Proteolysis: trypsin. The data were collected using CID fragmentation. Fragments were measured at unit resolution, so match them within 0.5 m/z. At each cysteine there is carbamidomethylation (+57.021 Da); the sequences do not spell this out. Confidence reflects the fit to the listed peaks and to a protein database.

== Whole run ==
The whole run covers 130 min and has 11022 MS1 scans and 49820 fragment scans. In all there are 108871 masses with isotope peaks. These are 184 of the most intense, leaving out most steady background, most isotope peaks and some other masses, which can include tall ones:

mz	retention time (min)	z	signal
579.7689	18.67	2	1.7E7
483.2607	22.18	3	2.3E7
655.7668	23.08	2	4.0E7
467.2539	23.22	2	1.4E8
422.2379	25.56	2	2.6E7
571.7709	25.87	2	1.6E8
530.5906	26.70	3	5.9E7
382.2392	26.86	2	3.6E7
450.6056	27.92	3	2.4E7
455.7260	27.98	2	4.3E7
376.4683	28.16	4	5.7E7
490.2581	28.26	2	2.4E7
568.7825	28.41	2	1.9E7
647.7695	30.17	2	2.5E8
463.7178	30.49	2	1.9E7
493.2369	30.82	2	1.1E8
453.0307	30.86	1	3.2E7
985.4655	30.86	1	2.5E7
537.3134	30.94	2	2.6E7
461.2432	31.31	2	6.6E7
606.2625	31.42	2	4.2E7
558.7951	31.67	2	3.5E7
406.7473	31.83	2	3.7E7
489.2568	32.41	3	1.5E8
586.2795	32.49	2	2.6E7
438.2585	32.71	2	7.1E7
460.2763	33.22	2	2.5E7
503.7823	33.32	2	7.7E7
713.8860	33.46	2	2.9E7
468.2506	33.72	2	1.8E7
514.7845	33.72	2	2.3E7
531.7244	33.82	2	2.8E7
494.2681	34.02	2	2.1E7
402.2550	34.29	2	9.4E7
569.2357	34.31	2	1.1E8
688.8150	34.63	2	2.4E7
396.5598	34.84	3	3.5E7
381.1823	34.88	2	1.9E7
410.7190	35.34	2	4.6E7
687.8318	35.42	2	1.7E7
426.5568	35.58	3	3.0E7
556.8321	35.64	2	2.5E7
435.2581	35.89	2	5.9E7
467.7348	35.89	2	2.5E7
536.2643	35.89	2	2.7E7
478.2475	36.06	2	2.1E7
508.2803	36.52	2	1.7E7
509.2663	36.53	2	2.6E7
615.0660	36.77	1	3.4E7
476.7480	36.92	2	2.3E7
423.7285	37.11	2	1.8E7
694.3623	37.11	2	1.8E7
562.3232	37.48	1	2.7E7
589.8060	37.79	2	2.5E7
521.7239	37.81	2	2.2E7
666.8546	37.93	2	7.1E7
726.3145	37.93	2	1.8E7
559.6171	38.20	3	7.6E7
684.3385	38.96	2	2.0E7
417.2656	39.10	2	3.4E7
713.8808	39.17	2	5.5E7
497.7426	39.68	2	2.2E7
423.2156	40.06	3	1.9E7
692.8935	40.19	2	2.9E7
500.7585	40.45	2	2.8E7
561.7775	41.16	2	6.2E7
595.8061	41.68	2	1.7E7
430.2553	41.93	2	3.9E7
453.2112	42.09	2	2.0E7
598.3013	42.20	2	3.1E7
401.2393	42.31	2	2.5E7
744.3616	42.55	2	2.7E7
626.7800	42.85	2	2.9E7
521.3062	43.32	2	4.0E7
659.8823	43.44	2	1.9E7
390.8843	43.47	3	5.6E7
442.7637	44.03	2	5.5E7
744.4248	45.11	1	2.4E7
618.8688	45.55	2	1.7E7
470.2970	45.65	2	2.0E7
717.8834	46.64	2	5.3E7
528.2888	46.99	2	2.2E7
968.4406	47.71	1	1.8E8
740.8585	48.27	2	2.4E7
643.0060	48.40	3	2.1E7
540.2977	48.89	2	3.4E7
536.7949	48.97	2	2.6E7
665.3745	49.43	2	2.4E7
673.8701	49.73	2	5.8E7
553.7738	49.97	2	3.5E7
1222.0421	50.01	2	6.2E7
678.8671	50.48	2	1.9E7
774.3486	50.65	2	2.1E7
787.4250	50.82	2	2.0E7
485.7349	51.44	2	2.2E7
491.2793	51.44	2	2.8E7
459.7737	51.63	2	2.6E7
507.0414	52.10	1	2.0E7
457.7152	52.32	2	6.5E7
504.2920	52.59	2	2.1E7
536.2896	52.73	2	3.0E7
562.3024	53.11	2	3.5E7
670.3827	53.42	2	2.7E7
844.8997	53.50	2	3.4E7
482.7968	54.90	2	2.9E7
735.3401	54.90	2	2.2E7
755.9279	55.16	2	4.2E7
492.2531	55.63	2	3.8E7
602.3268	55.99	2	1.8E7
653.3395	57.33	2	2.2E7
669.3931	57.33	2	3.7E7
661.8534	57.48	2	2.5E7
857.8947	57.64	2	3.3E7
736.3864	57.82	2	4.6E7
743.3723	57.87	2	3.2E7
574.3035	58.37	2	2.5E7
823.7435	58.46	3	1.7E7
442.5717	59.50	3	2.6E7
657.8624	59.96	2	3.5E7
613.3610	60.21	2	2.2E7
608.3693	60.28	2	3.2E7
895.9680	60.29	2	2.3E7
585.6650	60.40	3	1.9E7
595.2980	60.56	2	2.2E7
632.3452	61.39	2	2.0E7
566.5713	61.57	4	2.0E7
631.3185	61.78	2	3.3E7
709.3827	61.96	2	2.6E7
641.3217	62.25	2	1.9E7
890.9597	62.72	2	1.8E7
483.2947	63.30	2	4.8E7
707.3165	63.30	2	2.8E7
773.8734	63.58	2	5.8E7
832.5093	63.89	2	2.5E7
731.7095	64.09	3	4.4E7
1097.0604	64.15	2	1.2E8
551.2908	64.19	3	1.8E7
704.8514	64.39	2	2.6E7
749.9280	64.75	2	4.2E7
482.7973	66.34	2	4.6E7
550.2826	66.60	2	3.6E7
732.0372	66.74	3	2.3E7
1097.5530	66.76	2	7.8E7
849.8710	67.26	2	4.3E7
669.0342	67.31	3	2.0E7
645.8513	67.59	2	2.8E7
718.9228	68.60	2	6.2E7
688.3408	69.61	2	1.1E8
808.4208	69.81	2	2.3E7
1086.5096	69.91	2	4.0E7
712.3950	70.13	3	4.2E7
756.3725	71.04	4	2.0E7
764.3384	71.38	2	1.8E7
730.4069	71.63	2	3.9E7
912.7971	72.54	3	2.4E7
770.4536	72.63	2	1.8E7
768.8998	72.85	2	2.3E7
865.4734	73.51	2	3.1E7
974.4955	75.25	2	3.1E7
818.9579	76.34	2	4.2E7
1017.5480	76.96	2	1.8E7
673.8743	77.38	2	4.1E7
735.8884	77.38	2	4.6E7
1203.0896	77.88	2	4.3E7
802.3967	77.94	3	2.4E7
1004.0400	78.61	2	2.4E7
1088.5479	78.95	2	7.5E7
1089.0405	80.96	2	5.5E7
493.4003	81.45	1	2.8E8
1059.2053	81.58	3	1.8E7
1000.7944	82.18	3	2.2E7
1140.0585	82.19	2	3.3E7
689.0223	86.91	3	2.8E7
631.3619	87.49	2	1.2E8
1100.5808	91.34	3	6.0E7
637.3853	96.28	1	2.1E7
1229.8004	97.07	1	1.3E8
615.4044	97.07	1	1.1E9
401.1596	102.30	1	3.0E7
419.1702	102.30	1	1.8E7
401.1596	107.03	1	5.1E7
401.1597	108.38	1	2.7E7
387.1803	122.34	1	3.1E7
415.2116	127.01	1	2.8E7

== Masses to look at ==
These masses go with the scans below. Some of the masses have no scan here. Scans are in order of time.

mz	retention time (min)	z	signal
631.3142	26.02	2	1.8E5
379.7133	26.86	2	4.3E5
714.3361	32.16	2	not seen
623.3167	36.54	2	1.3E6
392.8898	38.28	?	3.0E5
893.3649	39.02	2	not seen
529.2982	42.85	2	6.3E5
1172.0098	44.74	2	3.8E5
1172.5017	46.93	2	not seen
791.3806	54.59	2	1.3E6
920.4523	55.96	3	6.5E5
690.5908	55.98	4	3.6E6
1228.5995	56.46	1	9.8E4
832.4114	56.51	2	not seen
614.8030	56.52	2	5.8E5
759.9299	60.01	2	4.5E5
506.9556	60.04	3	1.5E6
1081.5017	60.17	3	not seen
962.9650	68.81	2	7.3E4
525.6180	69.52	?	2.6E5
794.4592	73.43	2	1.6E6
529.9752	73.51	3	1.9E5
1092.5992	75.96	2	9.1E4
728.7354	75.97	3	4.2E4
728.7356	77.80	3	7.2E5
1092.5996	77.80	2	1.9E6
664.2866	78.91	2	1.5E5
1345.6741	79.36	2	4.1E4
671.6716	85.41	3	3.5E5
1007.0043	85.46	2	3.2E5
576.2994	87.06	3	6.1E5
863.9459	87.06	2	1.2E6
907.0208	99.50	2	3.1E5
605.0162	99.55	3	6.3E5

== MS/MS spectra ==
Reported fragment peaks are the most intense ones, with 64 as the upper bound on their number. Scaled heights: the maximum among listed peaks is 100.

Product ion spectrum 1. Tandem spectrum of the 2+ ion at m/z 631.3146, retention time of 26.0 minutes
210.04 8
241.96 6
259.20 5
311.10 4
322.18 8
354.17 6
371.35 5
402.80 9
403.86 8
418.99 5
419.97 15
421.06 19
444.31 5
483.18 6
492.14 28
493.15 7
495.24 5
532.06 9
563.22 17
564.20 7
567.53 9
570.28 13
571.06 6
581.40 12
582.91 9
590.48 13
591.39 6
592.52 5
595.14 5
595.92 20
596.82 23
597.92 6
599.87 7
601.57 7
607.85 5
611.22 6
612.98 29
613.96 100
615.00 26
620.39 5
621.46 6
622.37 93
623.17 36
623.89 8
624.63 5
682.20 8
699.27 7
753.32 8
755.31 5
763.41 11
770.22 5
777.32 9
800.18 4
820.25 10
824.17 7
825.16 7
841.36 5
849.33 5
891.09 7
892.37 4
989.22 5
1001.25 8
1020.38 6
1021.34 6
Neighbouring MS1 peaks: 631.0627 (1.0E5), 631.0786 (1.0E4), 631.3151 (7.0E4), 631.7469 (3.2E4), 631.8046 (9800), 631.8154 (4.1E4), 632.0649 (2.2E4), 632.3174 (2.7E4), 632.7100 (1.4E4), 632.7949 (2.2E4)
Putative peptide: QLEEQAAAVM(+15.99)R
Confidence in the match: very strong
Could also be: -
Peak assignments: [(322.18, "y2 +M(+15.99)R"), (421.06, "y3 +V"), (492.14, "y4 +A"), (563.22, "y5 +A"), (1020.38, "y9"), (567.53, "y10^2 +L"), (241.96, "b2 +QL"), (699.27, "b6"), (770.22, "b7 +A"), (841.36, "b8 +A"), (354.17, "b3-NH3"), (483.18, "b4-NH3"), (611.22, "b5-NH3"), (682.20, "b6-NH3"), (753.32, "b7-NH3"), (622.37, "prec-H2O^2"), (493.15, "y4+i"), (564.20, "y5+i")]

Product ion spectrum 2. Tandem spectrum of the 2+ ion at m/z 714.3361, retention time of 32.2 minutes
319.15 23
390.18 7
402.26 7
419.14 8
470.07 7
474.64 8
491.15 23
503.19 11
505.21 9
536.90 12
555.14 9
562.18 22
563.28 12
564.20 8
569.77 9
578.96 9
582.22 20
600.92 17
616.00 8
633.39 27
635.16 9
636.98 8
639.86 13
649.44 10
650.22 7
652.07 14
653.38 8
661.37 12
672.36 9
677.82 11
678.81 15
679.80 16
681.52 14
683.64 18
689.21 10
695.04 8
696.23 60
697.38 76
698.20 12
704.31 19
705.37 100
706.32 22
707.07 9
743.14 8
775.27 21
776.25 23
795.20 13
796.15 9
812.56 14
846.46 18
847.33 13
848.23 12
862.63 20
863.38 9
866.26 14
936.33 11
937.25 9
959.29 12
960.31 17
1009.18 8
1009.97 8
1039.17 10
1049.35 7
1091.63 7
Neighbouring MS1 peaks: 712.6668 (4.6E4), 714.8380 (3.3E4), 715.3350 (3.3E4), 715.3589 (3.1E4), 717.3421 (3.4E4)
Putative peptide: SSEDYAAAAATATAK
Confidence in the match: very strong
Could also be: -
Peak assignments: [(319.15, "y3 +TAK"), (390.18, "y4 +A"), (491.15, "y5 +T"), (562.18, "y6 +A"), (633.39, "y7 +A"), (704.31, "y8 +A"), (775.27, "y9 +A"), (846.46, "y10 +A"), (505.21, "y11^2 +Y"), (419.14, "b4"), (582.22, "b5 +Y"), (795.20, "b8 +AAA"), (866.26, "b9 +A"), (635.16, "b6-H2O"), (1091.63, "b12-H2O"), (696.23, "a7"), (705.37, "prec-H2O^2")]

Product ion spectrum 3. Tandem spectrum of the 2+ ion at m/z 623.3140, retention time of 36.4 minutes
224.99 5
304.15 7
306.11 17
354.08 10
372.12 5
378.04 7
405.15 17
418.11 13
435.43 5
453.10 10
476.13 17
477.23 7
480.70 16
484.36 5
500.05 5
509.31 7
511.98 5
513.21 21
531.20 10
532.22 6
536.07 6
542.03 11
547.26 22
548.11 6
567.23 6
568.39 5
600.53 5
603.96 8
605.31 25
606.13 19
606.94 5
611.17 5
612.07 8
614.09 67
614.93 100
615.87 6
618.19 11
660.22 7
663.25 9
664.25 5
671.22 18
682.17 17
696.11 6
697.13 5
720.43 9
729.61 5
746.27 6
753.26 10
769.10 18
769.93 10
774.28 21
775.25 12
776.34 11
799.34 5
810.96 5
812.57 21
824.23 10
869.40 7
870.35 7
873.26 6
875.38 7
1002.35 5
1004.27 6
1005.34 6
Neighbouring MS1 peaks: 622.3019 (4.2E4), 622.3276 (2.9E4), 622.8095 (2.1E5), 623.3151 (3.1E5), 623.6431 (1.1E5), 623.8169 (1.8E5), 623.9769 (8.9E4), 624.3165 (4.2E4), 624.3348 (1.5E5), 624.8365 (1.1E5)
Compared with scan 1, the neutral mass is about 16.00 Da lighter. Shifted by that mass: that scan's y2 to 306.11, y3 to 405.15, y4 to 476.13, y5 to 547.26.
Putative peptide: QLEEQAAAVMR
Confidence in the match: very strong
Could also be: -
Peak assignments: [(306.11, "y2 +MR"), (405.15, "y3 +V"), (476.13, "y4 +A"), (547.26, "y5 +A"), (618.19, "y6 +A"), (746.27, "y7 +Q"), (875.38, "y8 +E"), (500.05, "b4"), (224.99, "b2-NH3"), (354.08, "b3-NH3"), (611.17, "b5-NH3"), (682.17, "b6-NH3"), (753.26, "b7-NH3"), (824.23, "b8-NH3"), (614.09, "prec-H2O^2"), (477.23, "y4+i"), (548.11, "y5+i")]

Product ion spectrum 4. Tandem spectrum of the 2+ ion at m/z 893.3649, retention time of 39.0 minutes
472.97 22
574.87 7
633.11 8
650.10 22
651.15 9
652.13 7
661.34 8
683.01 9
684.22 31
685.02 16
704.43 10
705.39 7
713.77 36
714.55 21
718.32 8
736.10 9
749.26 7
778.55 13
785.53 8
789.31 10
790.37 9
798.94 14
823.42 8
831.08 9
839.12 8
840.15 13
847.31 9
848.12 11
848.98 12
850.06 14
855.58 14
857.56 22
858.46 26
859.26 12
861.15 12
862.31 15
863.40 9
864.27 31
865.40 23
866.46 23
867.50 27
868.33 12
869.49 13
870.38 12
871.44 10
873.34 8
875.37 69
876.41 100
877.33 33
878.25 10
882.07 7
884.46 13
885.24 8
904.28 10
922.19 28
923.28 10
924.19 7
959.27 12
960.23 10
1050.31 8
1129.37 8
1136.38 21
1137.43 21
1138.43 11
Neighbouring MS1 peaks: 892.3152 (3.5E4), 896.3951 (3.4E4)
Putative peptide: EPYSTSASVDVDCNANG
Confidence in the match: strong
Could also be: -
Peak assignments: [(650.10, "y6"), (749.26, "y7 +V"), (864.27, "y8 +D"), (1050.31, "y10 +SV"), (736.10, "b7"), (823.42, "b8 +S"), (922.19, "b9 +V"), (1136.38, "b11 +DV"), (633.11, "y6-NH3"), (718.32, "b7-H2O"), (904.28, "b9-H2O"), (884.46, "prec-H2O^2"), (651.15, "y6+i"), (923.28, "b9+i")]

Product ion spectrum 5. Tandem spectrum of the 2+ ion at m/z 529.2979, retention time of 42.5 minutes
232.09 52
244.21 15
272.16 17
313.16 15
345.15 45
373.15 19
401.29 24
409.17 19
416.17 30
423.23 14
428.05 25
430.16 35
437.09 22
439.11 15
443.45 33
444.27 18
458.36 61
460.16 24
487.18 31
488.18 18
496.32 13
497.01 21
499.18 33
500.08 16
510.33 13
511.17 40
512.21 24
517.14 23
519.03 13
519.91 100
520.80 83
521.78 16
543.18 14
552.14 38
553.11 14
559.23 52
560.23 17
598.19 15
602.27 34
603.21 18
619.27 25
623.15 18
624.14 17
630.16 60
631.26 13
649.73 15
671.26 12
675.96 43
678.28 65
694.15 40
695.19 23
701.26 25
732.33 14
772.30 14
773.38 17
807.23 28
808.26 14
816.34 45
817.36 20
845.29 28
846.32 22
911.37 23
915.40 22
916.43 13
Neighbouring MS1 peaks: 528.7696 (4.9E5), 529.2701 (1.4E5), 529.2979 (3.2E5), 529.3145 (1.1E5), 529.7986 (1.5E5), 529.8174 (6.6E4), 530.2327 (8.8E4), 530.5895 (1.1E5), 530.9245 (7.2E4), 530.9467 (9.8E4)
Putative peptide: AAVDAAVEALK
Confidence in the match: very strong
Could also be: -
Peak assignments: [(460.16, "y4"), (559.23, "y5 +V"), (630.16, "y6 +A"), (701.26, "y7 +A"), (816.34, "y8 +D"), (915.40, "y9 +V"), (458.36, "y9^2"), (428.05, "b5"), (499.18, "b6 +A"), (598.19, "b7 +V"), (911.37, "b10 +EAL"), (313.16, "y3-H2O"), (519.91, "prec-H2O^2"), (560.23, "y5+i"), (631.26, "y6+i"), (817.36, "y8+i"), (916.43, "y9+i")]

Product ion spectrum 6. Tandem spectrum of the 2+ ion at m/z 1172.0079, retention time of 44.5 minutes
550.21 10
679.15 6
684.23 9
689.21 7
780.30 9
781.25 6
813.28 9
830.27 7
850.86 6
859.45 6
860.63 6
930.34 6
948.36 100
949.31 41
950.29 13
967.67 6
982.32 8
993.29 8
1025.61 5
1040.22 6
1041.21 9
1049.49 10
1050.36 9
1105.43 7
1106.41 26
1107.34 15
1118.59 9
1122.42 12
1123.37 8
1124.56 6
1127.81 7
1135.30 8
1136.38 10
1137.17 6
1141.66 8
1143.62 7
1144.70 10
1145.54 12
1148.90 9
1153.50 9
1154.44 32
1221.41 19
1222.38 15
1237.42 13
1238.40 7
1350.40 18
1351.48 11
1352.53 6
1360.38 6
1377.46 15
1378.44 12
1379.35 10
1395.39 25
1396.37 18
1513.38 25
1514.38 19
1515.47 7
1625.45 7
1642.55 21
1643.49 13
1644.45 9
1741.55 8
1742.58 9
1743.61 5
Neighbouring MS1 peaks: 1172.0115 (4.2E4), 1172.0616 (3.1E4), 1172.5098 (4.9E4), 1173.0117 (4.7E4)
Putative peptide: MLNDGAVEYEDGTPATESQMGK
Confidence in the match: very strong
Could also be: -
Peak assignments: [(550.21, "y5"), (679.15, "y6 +E"), (780.30, "y7 +T"), (948.36, "y9 +PA"), (1049.49, "y10 +T"), (1106.41, "y11 +G"), (1221.41, "y12 +D"), (1350.40, "y13 +E"), (1642.55, "y15 +EY"), (1741.55, "y16 +V"), (830.27, "b8"), (993.29, "b9 +Y"), (1122.42, "b10 +E"), (1237.42, "b11 +D"), (1395.39, "b13 +GT"), (930.34, "y9-H2O"), (684.23, "b7-NH3"), (813.28, "b8-NH3"), (1105.43, "b10-NH3"), (1377.46, "b13-H2O"), (781.25, "y7+i"), (949.31, "y9+i"), (1107.34, "y11+i"), (1123.37, "b10+i"), (1222.38, "y12+i"), (1238.40, "b11+i"), (1351.48, "y13+i"), (1396.37, "b13+i"), (1643.49, "y15+i"), (1742.58, "y16+i")]

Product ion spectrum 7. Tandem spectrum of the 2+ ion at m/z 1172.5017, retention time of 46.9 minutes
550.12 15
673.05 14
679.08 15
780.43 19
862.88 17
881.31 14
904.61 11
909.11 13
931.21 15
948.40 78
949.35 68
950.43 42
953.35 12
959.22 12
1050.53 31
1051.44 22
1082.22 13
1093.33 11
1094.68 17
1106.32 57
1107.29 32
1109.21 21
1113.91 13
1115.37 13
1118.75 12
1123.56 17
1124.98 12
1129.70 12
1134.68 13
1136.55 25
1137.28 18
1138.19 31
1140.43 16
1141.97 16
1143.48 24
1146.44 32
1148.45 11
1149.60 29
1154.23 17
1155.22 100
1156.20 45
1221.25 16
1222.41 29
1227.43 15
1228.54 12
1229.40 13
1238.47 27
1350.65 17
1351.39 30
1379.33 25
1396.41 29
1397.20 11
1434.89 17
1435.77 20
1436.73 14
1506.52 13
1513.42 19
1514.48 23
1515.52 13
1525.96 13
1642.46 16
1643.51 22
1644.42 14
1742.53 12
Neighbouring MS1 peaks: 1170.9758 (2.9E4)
Against scan 6, the neutral mass is about 0.99 Da heavier. The peaks in common include scan 6's y5, y6, y7, y9, y11, y13 and y15.
Putative peptide: MLN(+0.98)DGAVEYEDGTPATESQMGK
Confidence in the match: weak
Could also be: -
Peak assignments: [(550.12, "y5"), (679.08, "y6 +E"), (780.43, "y7 +T"), (948.40, "y9 +PA"), (1106.32, "y11 +GT"), (1350.65, "y13 +ED"), (1513.42, "y14 +Y"), (1642.46, "y15 +E"), (1050.53, "y20^2"), (1123.56, "b10"), (1238.47, "b11 +D"), (1396.41, "b13 +GT"), (1221.25, "y12 or b11-NH3"), (1107.29, "y11+i")]

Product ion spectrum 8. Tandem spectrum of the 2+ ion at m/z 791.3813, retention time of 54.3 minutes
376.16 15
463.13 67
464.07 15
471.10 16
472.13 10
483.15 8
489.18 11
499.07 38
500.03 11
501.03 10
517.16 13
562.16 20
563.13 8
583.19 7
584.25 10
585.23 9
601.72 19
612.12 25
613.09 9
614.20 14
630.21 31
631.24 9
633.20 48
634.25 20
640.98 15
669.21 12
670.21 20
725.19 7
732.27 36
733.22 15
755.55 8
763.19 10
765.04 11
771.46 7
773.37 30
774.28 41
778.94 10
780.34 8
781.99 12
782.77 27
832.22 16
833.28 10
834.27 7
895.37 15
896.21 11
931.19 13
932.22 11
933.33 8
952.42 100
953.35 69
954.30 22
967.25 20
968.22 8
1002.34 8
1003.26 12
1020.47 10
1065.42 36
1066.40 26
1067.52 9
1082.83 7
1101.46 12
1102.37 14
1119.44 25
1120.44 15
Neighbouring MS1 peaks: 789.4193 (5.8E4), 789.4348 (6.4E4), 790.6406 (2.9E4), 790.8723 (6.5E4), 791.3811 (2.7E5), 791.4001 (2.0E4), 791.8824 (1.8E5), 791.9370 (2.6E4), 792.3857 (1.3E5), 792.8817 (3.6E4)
Putative peptide: ESNWIGYVAVSNDK
Confidence in the match: very strong
Could also be: -
Peak assignments: [(376.16, "y3 +NDK"), (463.13, "y4 +S"), (562.16, "y5 +V"), (633.20, "y6 +A"), (732.27, "y7 +V"), (895.37, "y8 +Y"), (952.42, "y9 +G"), (1065.42, "y10 +I"), (517.16, "b4"), (630.21, "b5 +I"), (1020.47, "b9"), (1119.44, "b10 +V"), (499.07, "b4-H2O"), (612.12, "b5-H2O"), (669.21, "b6-H2O"), (670.21, "b6-NH3"), (832.22, "b7-H2O"), (1002.34, "b9-H2O"), (1101.46, "b10-H2O"), (489.18, "a4"), (464.07, "y4+i"), (563.13, "y5+i"), (631.24, "b5+i"), (634.25, "y6+i"), (733.22, "y7+i"), (896.21, "y8+i"), (953.35, "y9+i"), (1066.40, "y10+i"), (1120.44, "b10+i")]

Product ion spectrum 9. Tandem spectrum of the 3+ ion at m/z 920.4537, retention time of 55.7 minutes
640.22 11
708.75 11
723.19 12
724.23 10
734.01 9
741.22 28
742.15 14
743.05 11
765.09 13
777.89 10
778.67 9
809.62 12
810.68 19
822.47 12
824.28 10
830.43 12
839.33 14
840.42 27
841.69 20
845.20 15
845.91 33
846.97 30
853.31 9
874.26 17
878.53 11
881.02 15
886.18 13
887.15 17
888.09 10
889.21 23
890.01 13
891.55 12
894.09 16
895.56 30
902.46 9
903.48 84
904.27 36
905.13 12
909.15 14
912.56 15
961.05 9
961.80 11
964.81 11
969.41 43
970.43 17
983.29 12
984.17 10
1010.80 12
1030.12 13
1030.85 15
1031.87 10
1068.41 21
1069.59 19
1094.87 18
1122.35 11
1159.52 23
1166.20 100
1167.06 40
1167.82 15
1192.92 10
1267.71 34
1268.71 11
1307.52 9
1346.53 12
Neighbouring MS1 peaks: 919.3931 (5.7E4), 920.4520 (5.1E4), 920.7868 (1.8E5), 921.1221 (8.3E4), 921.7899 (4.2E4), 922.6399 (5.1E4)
Putative peptide: LISDGSGAHAGWYVNYVEVTTTGPHK
Confidence in the match: strong
Could also be: -
Peak assignments: [(640.22, "y6"), (741.22, "y7 +T"), (840.42, "y8 +V"), (969.41, "y9 +E"), (1068.41, "y10 +V"), (1030.12, "y18^2"), (1166.20, "y22^2"), (765.09, "b15^2"), (895.56, "b17^2 +YV"), (723.19, "y7-H2O or y13^2"), (742.15, "y7+i"), (970.43, "y9+i")]

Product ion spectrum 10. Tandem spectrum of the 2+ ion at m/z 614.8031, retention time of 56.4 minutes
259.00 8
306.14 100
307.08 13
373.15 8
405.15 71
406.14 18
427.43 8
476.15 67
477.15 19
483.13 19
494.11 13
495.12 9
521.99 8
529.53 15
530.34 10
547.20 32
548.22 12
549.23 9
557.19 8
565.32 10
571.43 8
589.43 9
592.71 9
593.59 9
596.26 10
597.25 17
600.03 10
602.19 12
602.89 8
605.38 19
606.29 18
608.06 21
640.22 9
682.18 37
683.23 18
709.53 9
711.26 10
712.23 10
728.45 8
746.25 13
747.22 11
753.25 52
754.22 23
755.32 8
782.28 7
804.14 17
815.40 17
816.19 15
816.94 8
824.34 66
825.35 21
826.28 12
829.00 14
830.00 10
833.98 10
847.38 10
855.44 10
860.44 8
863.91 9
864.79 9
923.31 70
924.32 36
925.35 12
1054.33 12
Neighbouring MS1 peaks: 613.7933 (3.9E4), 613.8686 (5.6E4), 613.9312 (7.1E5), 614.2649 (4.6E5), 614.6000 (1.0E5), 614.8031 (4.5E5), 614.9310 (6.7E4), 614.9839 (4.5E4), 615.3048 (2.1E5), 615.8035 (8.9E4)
Relative to scan 3, the neutral mass is about 17.02 Da lighter. The peaks in common include scan 3's y2, y3, y4, y5 and y7. Moved by the same mass: scan 3's b4 to 483.13.
Putative peptide: (-17.03)-QLEEQAAAVMR
Confidence in the match: very strong
Could also be: -
Peak assignments: [(306.14, "y2 +MR"), (405.15, "y3 +V"), (476.15, "y4 +A"), (547.20, "y5 +A"), (746.25, "y7 +QA"), (483.13, "b4"), (682.18, "b6 +QA"), (753.25, "b7 +A"), (824.34, "b8 +A"), (923.31, "b9 +V"), (1054.33, "b10 +M"), (406.14, "y3+i"), (477.15, "y4+i"), (548.22, "y5+i"), (683.23, "b6+i"), (754.22, "b7+i"), (825.35, "b8+i"), (924.32, "b9+i")]

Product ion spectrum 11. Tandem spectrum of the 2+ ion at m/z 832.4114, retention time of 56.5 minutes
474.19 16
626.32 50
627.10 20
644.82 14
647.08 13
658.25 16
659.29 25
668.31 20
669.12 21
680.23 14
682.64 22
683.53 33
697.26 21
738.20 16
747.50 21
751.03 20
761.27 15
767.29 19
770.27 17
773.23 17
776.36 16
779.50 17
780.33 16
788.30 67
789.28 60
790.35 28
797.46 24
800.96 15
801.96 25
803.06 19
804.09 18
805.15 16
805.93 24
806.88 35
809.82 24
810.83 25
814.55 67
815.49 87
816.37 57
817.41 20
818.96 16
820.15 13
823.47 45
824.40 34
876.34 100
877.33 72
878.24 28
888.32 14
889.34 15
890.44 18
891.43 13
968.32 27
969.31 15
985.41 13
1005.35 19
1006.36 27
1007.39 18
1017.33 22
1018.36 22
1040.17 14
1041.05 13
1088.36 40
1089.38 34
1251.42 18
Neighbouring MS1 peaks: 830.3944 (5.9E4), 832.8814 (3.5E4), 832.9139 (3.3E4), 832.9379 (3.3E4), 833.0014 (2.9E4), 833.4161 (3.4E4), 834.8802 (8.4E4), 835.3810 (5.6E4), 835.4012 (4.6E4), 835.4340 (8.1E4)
Putative peptide: YPTTLAEDDALLADR
Confidence in the match: moderate
Could also be: -
Peak assignments: [(474.19, "y4"), (658.25, "y6 +AL"), (773.23, "y7 +D"), (888.32, "y8 +D"), (1017.33, "y9 +E"), (1088.36, "y10 +A"), (751.03, "y14^2"), (647.08, "b6"), (776.36, "b7 +E"), (1006.36, "b9 +DD"), (823.47, "prec-H2O^2"), (1007.39, "b9+i"), (1089.38, "y10+i")]

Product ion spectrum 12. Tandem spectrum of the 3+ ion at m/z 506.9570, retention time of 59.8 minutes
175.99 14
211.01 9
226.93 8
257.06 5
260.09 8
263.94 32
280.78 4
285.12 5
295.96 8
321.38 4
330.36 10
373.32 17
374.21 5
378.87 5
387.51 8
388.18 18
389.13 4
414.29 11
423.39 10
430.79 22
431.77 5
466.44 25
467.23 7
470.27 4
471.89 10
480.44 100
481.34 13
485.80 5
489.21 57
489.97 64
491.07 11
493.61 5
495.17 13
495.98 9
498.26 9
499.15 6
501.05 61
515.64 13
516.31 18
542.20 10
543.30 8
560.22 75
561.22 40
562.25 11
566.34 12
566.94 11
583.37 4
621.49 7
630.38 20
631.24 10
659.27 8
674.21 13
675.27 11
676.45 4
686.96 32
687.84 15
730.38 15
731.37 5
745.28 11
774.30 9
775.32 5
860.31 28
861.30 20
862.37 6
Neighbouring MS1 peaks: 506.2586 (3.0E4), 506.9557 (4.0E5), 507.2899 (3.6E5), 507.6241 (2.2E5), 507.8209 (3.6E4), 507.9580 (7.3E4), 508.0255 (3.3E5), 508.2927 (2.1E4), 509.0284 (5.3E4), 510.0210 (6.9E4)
Putative peptide: KGDLFLADVATQLK
Confidence in the match: very strong
Could also be: -
Peak assignments: [(260.09, "y2 +LK"), (388.18, "y3 +Q"), (489.21, "y4 +T"), (560.22, "y5 +A"), (659.27, "y6 +V"), (330.36, "y6^2"), (774.30, "y7 +D"), (423.39, "y8^2 +A"), (674.21, "b6"), (745.28, "b7 +A"), (373.32, "b7^2"), (860.31, "b8 +D"), (430.79, "b8^2"), (480.44, "b9^2 +V"), (515.64, "b10^2 +A"), (566.34, "b11^2 +T"), (630.38, "b12^2 +Q"), (686.96, "b13^2 +L"), (542.20, "y5-H2O"), (414.29, "b4 or y8-H2O^2"), (501.05, "prec-H2O^3"), (389.13, "y3+i"), (775.32, "y7+i"), (861.30, "b8+i")]

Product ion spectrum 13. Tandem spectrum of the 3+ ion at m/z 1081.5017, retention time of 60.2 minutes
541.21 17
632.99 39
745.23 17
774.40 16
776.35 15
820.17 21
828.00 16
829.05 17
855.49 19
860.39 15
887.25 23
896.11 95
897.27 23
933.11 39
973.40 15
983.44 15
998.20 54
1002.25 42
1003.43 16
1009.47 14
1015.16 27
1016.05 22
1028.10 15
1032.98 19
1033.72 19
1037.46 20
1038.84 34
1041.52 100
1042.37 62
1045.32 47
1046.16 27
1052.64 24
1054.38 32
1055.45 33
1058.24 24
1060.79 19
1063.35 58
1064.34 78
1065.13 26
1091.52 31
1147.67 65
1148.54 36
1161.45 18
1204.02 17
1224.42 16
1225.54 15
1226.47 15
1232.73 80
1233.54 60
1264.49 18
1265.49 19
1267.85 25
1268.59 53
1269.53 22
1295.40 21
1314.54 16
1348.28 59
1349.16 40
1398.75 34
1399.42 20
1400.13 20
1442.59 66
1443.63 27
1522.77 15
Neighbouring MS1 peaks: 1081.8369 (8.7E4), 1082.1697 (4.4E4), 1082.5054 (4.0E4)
Putative peptide: AGACSTCAGLLVSGEVDQSDGSFLDDNQIKK
Confidence in the match: very strong
Could also be: -
Peak assignments: [(745.23, "y6"), (860.39, "y7 +D"), (973.40, "y8 +L"), (1264.49, "y11 +GSF"), (632.99, "y11^2"), (855.49, "y15^2"), (998.20, "y18^2 +GEV"), (1041.52, "y19^2 +S"), (1091.52, "y20^2 +V"), (1147.67, "y21^2 +L"), (1204.02, "y22^2 +L"), (1232.73, "y23^2 +G"), (1268.59, "y24^2 +A"), (1348.28, "y25^2 +C"), (1398.75, "y26^2 +T"), (1442.59, "y27^2 +S"), (1038.84, "y29^3 +AC"), (1161.45, "b12")]

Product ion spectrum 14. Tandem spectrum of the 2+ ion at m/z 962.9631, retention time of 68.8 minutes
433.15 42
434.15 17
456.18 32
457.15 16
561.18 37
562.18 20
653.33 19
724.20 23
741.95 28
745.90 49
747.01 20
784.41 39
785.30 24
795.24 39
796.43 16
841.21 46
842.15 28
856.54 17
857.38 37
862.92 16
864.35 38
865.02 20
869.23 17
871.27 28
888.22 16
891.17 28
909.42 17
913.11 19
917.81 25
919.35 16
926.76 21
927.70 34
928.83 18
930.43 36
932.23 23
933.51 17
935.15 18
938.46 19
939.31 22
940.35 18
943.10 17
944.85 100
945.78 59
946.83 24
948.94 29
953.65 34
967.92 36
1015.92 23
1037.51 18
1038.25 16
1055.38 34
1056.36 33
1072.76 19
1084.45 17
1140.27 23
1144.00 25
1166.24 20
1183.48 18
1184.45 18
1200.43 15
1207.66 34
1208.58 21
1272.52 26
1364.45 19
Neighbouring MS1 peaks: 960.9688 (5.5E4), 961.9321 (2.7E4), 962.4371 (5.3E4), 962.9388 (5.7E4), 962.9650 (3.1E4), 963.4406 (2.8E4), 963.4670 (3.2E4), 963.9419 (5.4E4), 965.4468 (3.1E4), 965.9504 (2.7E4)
Putative peptide: VLEDGDLQTLGMLDYDK
Confidence in the match: very strong
Could also be: -
Peak assignments: [(653.33, "y5"), (784.41, "y6 +M"), (841.21, "y7 +G"), (1055.38, "y9 +TL"), (1183.48, "y10 +Q"), (857.38, "y15^2"), (1084.45, "b10"), (1272.52, "b12 +GM"), (724.20, "b7-H2O"), (953.65, "prec-H2O^2"), (785.30, "y6+i"), (842.15, "y7+i")]

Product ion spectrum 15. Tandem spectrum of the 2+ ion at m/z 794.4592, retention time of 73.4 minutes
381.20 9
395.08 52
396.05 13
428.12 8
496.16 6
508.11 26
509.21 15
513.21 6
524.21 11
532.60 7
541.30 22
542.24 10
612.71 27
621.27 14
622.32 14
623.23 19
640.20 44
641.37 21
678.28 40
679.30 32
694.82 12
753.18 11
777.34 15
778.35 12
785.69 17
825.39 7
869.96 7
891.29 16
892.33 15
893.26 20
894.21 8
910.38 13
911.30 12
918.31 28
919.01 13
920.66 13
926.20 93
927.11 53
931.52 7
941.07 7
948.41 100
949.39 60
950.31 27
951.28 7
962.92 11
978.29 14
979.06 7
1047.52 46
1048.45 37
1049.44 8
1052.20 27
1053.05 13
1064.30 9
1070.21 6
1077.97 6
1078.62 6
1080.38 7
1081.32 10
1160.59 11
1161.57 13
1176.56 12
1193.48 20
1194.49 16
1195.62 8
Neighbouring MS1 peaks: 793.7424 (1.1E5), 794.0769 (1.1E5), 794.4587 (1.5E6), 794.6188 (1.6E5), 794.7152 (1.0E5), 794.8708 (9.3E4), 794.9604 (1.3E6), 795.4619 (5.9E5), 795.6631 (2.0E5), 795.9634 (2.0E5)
Putative peptide: LADQLVGNVGLIFTK
Confidence in the match: very strong
Could also be: -
Peak assignments: [(395.08, "y3 +FTK"), (508.11, "y4 +I"), (621.27, "y5 +L"), (678.28, "y6 +G"), (777.34, "y7 +V"), (891.29, "y8 +N"), (948.41, "y9 +G"), (1047.52, "y10 +V"), (1160.59, "y11 +L"), (428.12, "b4"), (541.30, "b5 +L"), (640.20, "b6 +V"), (910.38, "b9 +GNV"), (1080.38, "b11 +GL"), (1193.48, "b12 +I"), (931.52, "y9-NH3"), (623.23, "b6-NH3"), (893.26, "b9-NH3"), (1176.56, "b12-NH3"), (513.21, "a5"), (524.21, "b5-NH3 or y10^2"), (396.05, "y3+i"), (542.24, "b5+i"), (641.37, "b6+i"), (894.21, "b9-NH3+i"), (949.39, "y9+i"), (1048.45, "y10+i"), (1194.49, "b12+i")]

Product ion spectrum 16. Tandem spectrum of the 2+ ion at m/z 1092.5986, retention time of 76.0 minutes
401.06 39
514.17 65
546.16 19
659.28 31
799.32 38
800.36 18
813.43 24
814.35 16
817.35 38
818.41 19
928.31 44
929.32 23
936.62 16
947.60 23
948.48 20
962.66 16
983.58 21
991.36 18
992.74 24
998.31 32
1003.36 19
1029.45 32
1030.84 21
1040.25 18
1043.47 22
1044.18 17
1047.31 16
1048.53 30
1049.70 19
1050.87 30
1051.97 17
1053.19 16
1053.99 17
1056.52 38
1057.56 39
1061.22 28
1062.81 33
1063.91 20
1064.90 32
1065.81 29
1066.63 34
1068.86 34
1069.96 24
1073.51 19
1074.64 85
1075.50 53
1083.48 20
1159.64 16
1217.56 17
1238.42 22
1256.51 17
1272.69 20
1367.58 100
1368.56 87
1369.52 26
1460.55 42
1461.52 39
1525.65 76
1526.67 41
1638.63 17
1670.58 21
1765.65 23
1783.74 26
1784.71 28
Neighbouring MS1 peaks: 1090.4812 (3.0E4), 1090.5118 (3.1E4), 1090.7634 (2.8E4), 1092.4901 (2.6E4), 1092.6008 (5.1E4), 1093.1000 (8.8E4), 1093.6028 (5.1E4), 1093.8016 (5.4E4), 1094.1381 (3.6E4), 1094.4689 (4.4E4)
Putative peptide: FVEGIIGTPQLTDSLVLPER
Confidence in the match: strong
Could also be: -
Peak assignments: [(401.06, "y3 +PER"), (514.17, "y4 +L"), (813.43, "y7 +SLV"), (928.31, "y8 +D"), (1029.45, "y9 +T"), (1367.58, "y12 +PQL"), (1525.65, "y14 +GT"), (546.16, "b5"), (659.28, "b6 +I"), (817.35, "b8 +GT"), (1256.51, "b12"), (1783.74, "b17"), (799.32, "b8-H2O"), (1083.48, "prec-H2O^2"), (800.36, "b8-H2O+i"), (814.35, "y7+i"), (818.41, "b8+i"), (929.32, "y8+i"), (1368.56, "y12+i"), (1526.67, "y14+i"), (1784.71, "b17+i")]

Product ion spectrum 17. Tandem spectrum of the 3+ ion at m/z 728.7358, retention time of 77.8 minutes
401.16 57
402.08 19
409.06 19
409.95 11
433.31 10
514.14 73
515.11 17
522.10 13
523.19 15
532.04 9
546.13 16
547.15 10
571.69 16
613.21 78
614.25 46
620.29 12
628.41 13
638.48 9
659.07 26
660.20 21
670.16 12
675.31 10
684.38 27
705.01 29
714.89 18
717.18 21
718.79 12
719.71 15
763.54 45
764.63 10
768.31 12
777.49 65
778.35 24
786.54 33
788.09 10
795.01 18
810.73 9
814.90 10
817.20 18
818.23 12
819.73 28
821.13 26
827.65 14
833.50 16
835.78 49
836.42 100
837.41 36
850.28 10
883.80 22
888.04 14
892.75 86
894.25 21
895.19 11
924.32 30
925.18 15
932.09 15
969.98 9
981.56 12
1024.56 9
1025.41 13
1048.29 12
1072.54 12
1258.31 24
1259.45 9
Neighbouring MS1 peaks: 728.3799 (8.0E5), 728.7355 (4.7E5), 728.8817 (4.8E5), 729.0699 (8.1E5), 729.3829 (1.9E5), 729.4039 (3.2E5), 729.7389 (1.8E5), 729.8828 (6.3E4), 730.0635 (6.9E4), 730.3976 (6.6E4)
Same neutral mass as scan 16, at another charge, but 2 min later. Shared peaks include that scan's b5, b6, b8, y3 and y4.
Putative peptide: FVEGIIGTPQLTDSLVLPER
Confidence in the match: very strong
Could also be: -
Peak assignments: [(401.16, "y3 +PER"), (514.14, "y4 +L"), (613.21, "y5 +V"), (571.69, "y10^2"), (684.38, "y12^2 +PQ"), (763.54, "y14^2 +GT"), (819.73, "y15^2 +I"), (546.13, "b5"), (659.07, "b6 +I"), (817.20, "b8 +GT"), (786.54, "b15^2"), (836.42, "b16^2 +V"), (892.75, "b17^2 +L"), (777.49, "b15-H2O^2"), (932.09, "b18-H2O^2"), (402.08, "y3+i"), (515.11, "y4+i"), (818.23, "b8+i")]

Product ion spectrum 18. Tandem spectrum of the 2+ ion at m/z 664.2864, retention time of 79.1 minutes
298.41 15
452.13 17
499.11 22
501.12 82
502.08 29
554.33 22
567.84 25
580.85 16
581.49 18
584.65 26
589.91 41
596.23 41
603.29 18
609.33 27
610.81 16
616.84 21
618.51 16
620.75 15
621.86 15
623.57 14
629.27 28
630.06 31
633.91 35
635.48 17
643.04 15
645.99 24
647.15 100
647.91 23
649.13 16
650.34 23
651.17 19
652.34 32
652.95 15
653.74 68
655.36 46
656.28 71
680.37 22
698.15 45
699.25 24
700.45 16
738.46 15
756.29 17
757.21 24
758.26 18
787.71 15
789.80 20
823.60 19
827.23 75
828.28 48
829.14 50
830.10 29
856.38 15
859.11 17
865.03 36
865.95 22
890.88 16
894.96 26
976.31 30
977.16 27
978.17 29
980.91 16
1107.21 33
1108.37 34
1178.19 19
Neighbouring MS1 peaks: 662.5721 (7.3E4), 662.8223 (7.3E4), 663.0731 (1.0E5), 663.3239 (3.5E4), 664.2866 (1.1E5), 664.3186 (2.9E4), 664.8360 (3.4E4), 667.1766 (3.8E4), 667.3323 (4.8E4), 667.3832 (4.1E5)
Putative peptide: DATNVEQAFMAM
Confidence in the match: very strong
Could also be: -
Peak assignments: [(499.11, "y4"), (698.15, "y6 +QA"), (827.23, "y7 +E"), (501.12, "b5"), (630.06, "b6 +E"), (829.14, "b8 +QA"), (976.31, "b9 +F"), (1107.21, "b10 +M"), (655.36, "prec-H2O^2"), (502.08, "b5+i"), (699.25, "y6+i"), (828.28, "y7+i"), (830.10, "b8+i")]

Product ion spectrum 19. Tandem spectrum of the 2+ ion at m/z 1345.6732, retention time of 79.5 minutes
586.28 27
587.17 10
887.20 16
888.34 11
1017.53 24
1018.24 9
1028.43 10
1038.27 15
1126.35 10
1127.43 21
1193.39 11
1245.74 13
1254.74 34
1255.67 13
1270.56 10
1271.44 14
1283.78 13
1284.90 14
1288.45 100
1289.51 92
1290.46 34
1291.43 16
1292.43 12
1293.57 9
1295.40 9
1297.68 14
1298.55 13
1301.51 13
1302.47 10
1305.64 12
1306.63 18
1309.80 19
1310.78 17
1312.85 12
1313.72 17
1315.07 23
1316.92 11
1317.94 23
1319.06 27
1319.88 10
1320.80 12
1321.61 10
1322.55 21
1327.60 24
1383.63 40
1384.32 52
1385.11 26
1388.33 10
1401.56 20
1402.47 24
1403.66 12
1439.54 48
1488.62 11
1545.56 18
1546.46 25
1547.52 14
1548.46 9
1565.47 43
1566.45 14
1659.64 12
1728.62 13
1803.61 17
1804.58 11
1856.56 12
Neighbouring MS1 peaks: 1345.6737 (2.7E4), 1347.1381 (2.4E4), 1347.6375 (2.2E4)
Putative peptide: YPLLVDADGSLGSLPN(+0.98)QESFPDLGGK
Confidence in the match: very weak
Could also be: YPLLVDADGSLGSLPNQESFPDLGGK as its M+1 isotope, very weak; YPLLVDADGSLGSLPNQ(+0.98)ESFPDLGGK, very weak
Deamidation and a 13C precursor both add about 1 Da.
Peak assignments (top candidate): [(1402.47, "y13"), (1546.46, "y15 +GS"), (1659.64, "y16 +L"), (1803.61, "y18 +GS"), (887.20, "b8"), (1288.45, "b13"), (1401.56, "b14 +L"), (1728.62, "y17-H2O"), (1126.35, "b11-H2O"), (1270.56, "b13-H2O"), (1383.63, "b14-H2O"), (586.28, "b5 or y6"), (888.34, "b8+i"), (1403.66, "y13+i"), (1547.52, "y15+i"), (1804.58, "y18+i")]

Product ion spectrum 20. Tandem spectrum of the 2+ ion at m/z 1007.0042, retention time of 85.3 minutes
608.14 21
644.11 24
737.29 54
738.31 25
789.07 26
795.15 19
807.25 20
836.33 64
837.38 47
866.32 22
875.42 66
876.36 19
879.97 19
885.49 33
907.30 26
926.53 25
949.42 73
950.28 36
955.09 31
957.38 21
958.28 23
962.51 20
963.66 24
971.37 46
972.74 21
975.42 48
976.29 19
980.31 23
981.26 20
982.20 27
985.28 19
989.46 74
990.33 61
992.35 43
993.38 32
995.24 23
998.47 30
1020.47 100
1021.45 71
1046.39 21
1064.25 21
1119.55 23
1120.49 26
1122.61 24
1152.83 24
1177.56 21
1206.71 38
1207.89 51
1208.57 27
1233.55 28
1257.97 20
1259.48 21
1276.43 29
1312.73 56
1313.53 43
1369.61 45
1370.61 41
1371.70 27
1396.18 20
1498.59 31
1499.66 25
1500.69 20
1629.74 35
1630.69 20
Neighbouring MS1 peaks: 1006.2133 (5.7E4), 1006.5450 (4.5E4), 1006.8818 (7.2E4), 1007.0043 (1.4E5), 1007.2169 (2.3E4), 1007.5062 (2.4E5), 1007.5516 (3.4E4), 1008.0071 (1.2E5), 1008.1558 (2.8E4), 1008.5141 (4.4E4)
Putative peptide: GPGTAMEYSVALVEQLYGK
Confidence in the match: very strong
Could also be: -
Peak assignments: [(608.14, "y5"), (737.29, "y6 +E"), (836.33, "y7 +V"), (949.42, "y8 +L"), (1020.47, "y9 +A"), (1119.55, "y10 +V"), (1206.71, "y11 +S"), (1369.61, "y12 +Y"), (1498.59, "y13 +E"), (1629.74, "y14 +M"), (644.11, "b7"), (807.25, "b8 +Y"), (1064.25, "b11 +SVA"), (1177.56, "b12 +L"), (1276.43, "b13 +V"), (1046.39, "b11-H2O"), (866.32, "a9"), (738.31, "y6+i"), (950.28, "y8+i"), (1021.45, "y9+i"), (1370.61, "y12+i"), (1499.66, "y13+i"), (1630.69, "y14+i")]

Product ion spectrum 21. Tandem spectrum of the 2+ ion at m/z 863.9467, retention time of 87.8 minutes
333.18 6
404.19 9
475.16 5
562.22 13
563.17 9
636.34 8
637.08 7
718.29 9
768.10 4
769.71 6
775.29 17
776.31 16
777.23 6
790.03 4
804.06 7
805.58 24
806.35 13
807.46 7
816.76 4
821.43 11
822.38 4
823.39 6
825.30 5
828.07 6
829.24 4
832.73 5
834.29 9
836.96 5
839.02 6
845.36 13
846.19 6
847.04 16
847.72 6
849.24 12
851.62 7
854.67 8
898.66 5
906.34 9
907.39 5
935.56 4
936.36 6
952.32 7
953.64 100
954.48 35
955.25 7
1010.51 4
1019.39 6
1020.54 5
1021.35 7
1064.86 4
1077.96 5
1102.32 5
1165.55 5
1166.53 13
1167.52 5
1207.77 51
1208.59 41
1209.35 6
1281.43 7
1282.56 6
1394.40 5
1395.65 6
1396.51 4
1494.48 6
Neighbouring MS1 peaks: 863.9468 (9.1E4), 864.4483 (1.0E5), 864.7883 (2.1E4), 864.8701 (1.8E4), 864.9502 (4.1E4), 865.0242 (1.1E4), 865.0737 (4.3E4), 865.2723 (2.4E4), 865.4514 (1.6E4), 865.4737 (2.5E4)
Putative peptide: NFAIDFLMGGVSAAVSK
Confidence in the match: very strong
Could also be: -
Peak assignments: [(404.19, "y4"), (475.16, "y5 +A"), (562.22, "y6 +S"), (718.29, "y8 +GV"), (775.29, "y9 +G"), (906.34, "y10 +M"), (1019.39, "y11 +L"), (1166.53, "y12 +F"), (821.43, "b7"), (952.32, "b8 +M"), (1165.55, "b11 +GGV"), (822.38, "b7+i"), (907.39, "y10+i"), (1167.52, "y12+i")]

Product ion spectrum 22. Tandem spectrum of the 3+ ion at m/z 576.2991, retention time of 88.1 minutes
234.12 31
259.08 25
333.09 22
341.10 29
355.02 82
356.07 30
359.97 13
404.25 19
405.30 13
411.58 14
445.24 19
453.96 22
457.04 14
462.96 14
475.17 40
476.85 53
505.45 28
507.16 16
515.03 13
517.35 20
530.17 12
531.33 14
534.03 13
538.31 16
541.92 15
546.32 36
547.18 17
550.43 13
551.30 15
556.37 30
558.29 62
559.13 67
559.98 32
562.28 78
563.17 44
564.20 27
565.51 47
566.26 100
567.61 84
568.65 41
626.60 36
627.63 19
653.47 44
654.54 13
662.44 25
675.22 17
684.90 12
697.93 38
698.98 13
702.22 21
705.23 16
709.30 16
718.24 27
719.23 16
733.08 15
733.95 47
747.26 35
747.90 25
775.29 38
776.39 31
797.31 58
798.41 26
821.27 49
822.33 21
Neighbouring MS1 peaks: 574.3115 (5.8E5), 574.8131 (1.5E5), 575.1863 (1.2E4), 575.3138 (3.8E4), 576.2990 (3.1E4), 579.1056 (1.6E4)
The same neutral mass as scan 21, in a different charge state and at about the same time. The peaks in common include scan 21's b7, y4, y5, y6, y8 and y9.
Putative peptide: NFAIDFLMGGVSAAVSK
Confidence in the match: very strong
Could also be: -
Peak assignments: [(234.12, "y2 +SK"), (404.25, "y4 +AV"), (475.17, "y5 +A"), (562.28, "y6 +S"), (718.24, "y8 +GV"), (775.29, "y9 +G"), (821.27, "b7"), (476.85, "b8^2 +M"), (626.60, "b12^2"), (662.44, "b13^2 +A"), (747.26, "b15^2 +AV"), (333.09, "y3 or b3"), (697.93, "y14^2 or b14^2"), (719.23, "y8+i"), (822.33, "b7+i")]

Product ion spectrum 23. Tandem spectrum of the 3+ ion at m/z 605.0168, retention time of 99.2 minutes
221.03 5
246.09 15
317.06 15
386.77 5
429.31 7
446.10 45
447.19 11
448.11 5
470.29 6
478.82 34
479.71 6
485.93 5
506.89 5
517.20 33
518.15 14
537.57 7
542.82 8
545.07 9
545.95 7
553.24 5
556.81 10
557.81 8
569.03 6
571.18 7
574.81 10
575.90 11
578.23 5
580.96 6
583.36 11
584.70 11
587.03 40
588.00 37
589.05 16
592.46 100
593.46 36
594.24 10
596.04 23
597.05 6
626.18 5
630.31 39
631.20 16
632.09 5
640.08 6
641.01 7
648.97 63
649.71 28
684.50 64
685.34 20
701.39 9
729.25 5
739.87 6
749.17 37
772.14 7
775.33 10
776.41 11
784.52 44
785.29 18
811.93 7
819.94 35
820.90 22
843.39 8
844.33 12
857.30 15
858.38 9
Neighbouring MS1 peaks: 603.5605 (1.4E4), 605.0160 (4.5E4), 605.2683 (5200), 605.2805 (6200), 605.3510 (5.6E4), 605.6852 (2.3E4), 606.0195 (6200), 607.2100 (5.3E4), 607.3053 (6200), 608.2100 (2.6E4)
Putative peptide: QAQFLLAAIQVIAEAAR
Confidence in the match: very strong
Could also be: -
Peak assignments: [(246.09, "y2 +AR"), (317.06, "y3 +A"), (446.10, "y4 +E"), (517.20, "y5 +A"), (630.31, "y6 +I"), (729.25, "y7 +V"), (857.30, "y8 +Q"), (429.31, "y8^2"), (485.93, "y9^2 +I"), (556.81, "y11^2 +AA"), (701.39, "b6"), (843.39, "b8 +AA"), (478.82, "b9^2 +I"), (542.82, "b10^2 +Q"), (592.46, "b11^2 +V"), (648.97, "b12^2 +I"), (684.50, "b13^2 +A"), (749.17, "b14^2 +E"), (784.52, "b15^2 +A"), (819.94, "b16^2 +A"), (571.18, "b5-NH3"), (583.36, "b11-H2O^2"), (775.33, "b15-H2O^2"), (447.19, "y4+i"), (518.15, "y5+i"), (631.20, "y6+i"), (858.38, "y8+i")]

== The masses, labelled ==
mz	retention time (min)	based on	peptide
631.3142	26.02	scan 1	QLEEQAAAVM(+15.99)R
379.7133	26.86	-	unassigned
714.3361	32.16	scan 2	SSEDYAAAAATATAK
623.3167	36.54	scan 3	QLEEQAAAVMR
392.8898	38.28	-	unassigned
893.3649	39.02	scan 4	EPYSTSASVDVDCNANG
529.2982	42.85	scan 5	AAVDAAVEALK
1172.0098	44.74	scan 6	MLNDGAVEYEDGTPATESQMGK
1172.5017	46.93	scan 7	MLN(+0.98)DGAVEYEDGTPATESQMGK (uncertain)
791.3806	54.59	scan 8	ESNWIGYVAVSNDK
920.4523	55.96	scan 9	LISDGSGAHAGWYVNYVEVTTTGPHK
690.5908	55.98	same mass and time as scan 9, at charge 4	LISDGSGAHAGWYVNYVEVTTTGPHK
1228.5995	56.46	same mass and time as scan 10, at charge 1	(-17.03)-QLEEQAAAVMR
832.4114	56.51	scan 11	YPTTLAEDDALLADR (uncertain)
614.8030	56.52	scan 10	(-17.03)-QLEEQAAAVMR
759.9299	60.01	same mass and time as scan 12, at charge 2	KGDLFLADVATQLK
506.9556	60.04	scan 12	KGDLFLADVATQLK
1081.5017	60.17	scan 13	AGACSTCAGLLVSGEVDQSDGSFLDDNQIKK
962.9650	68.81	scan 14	VLEDGDLQTLGMLDYDK
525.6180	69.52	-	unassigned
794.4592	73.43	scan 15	LADQLVGNVGLIFTK
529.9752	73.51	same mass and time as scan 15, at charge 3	LADQLVGNVGLIFTK
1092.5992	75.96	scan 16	FVEGIIGTPQLTDSLVLPER
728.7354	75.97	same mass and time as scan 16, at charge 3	FVEGIIGTPQLTDSLVLPER
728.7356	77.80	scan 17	FVEGIIGTPQLTDSLVLPER
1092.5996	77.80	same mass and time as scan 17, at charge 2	FVEGIIGTPQLTDSLVLPER
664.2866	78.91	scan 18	DATNVEQAFMAM
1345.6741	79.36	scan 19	YPLLVDADGSLGSLPN(+0.98)QESFPDLGGK (only a guess)
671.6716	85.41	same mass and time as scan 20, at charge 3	GPGTAMEYSVALVEQLYGK
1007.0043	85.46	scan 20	GPGTAMEYSVALVEQLYGK
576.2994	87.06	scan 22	NFAIDFLMGGVSAAVSK
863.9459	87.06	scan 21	NFAIDFLMGGVSAAVSK
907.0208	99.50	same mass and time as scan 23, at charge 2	QAQFLLAAIQVIAEAAR
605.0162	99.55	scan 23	QAQFLLAAIQVIAEAAR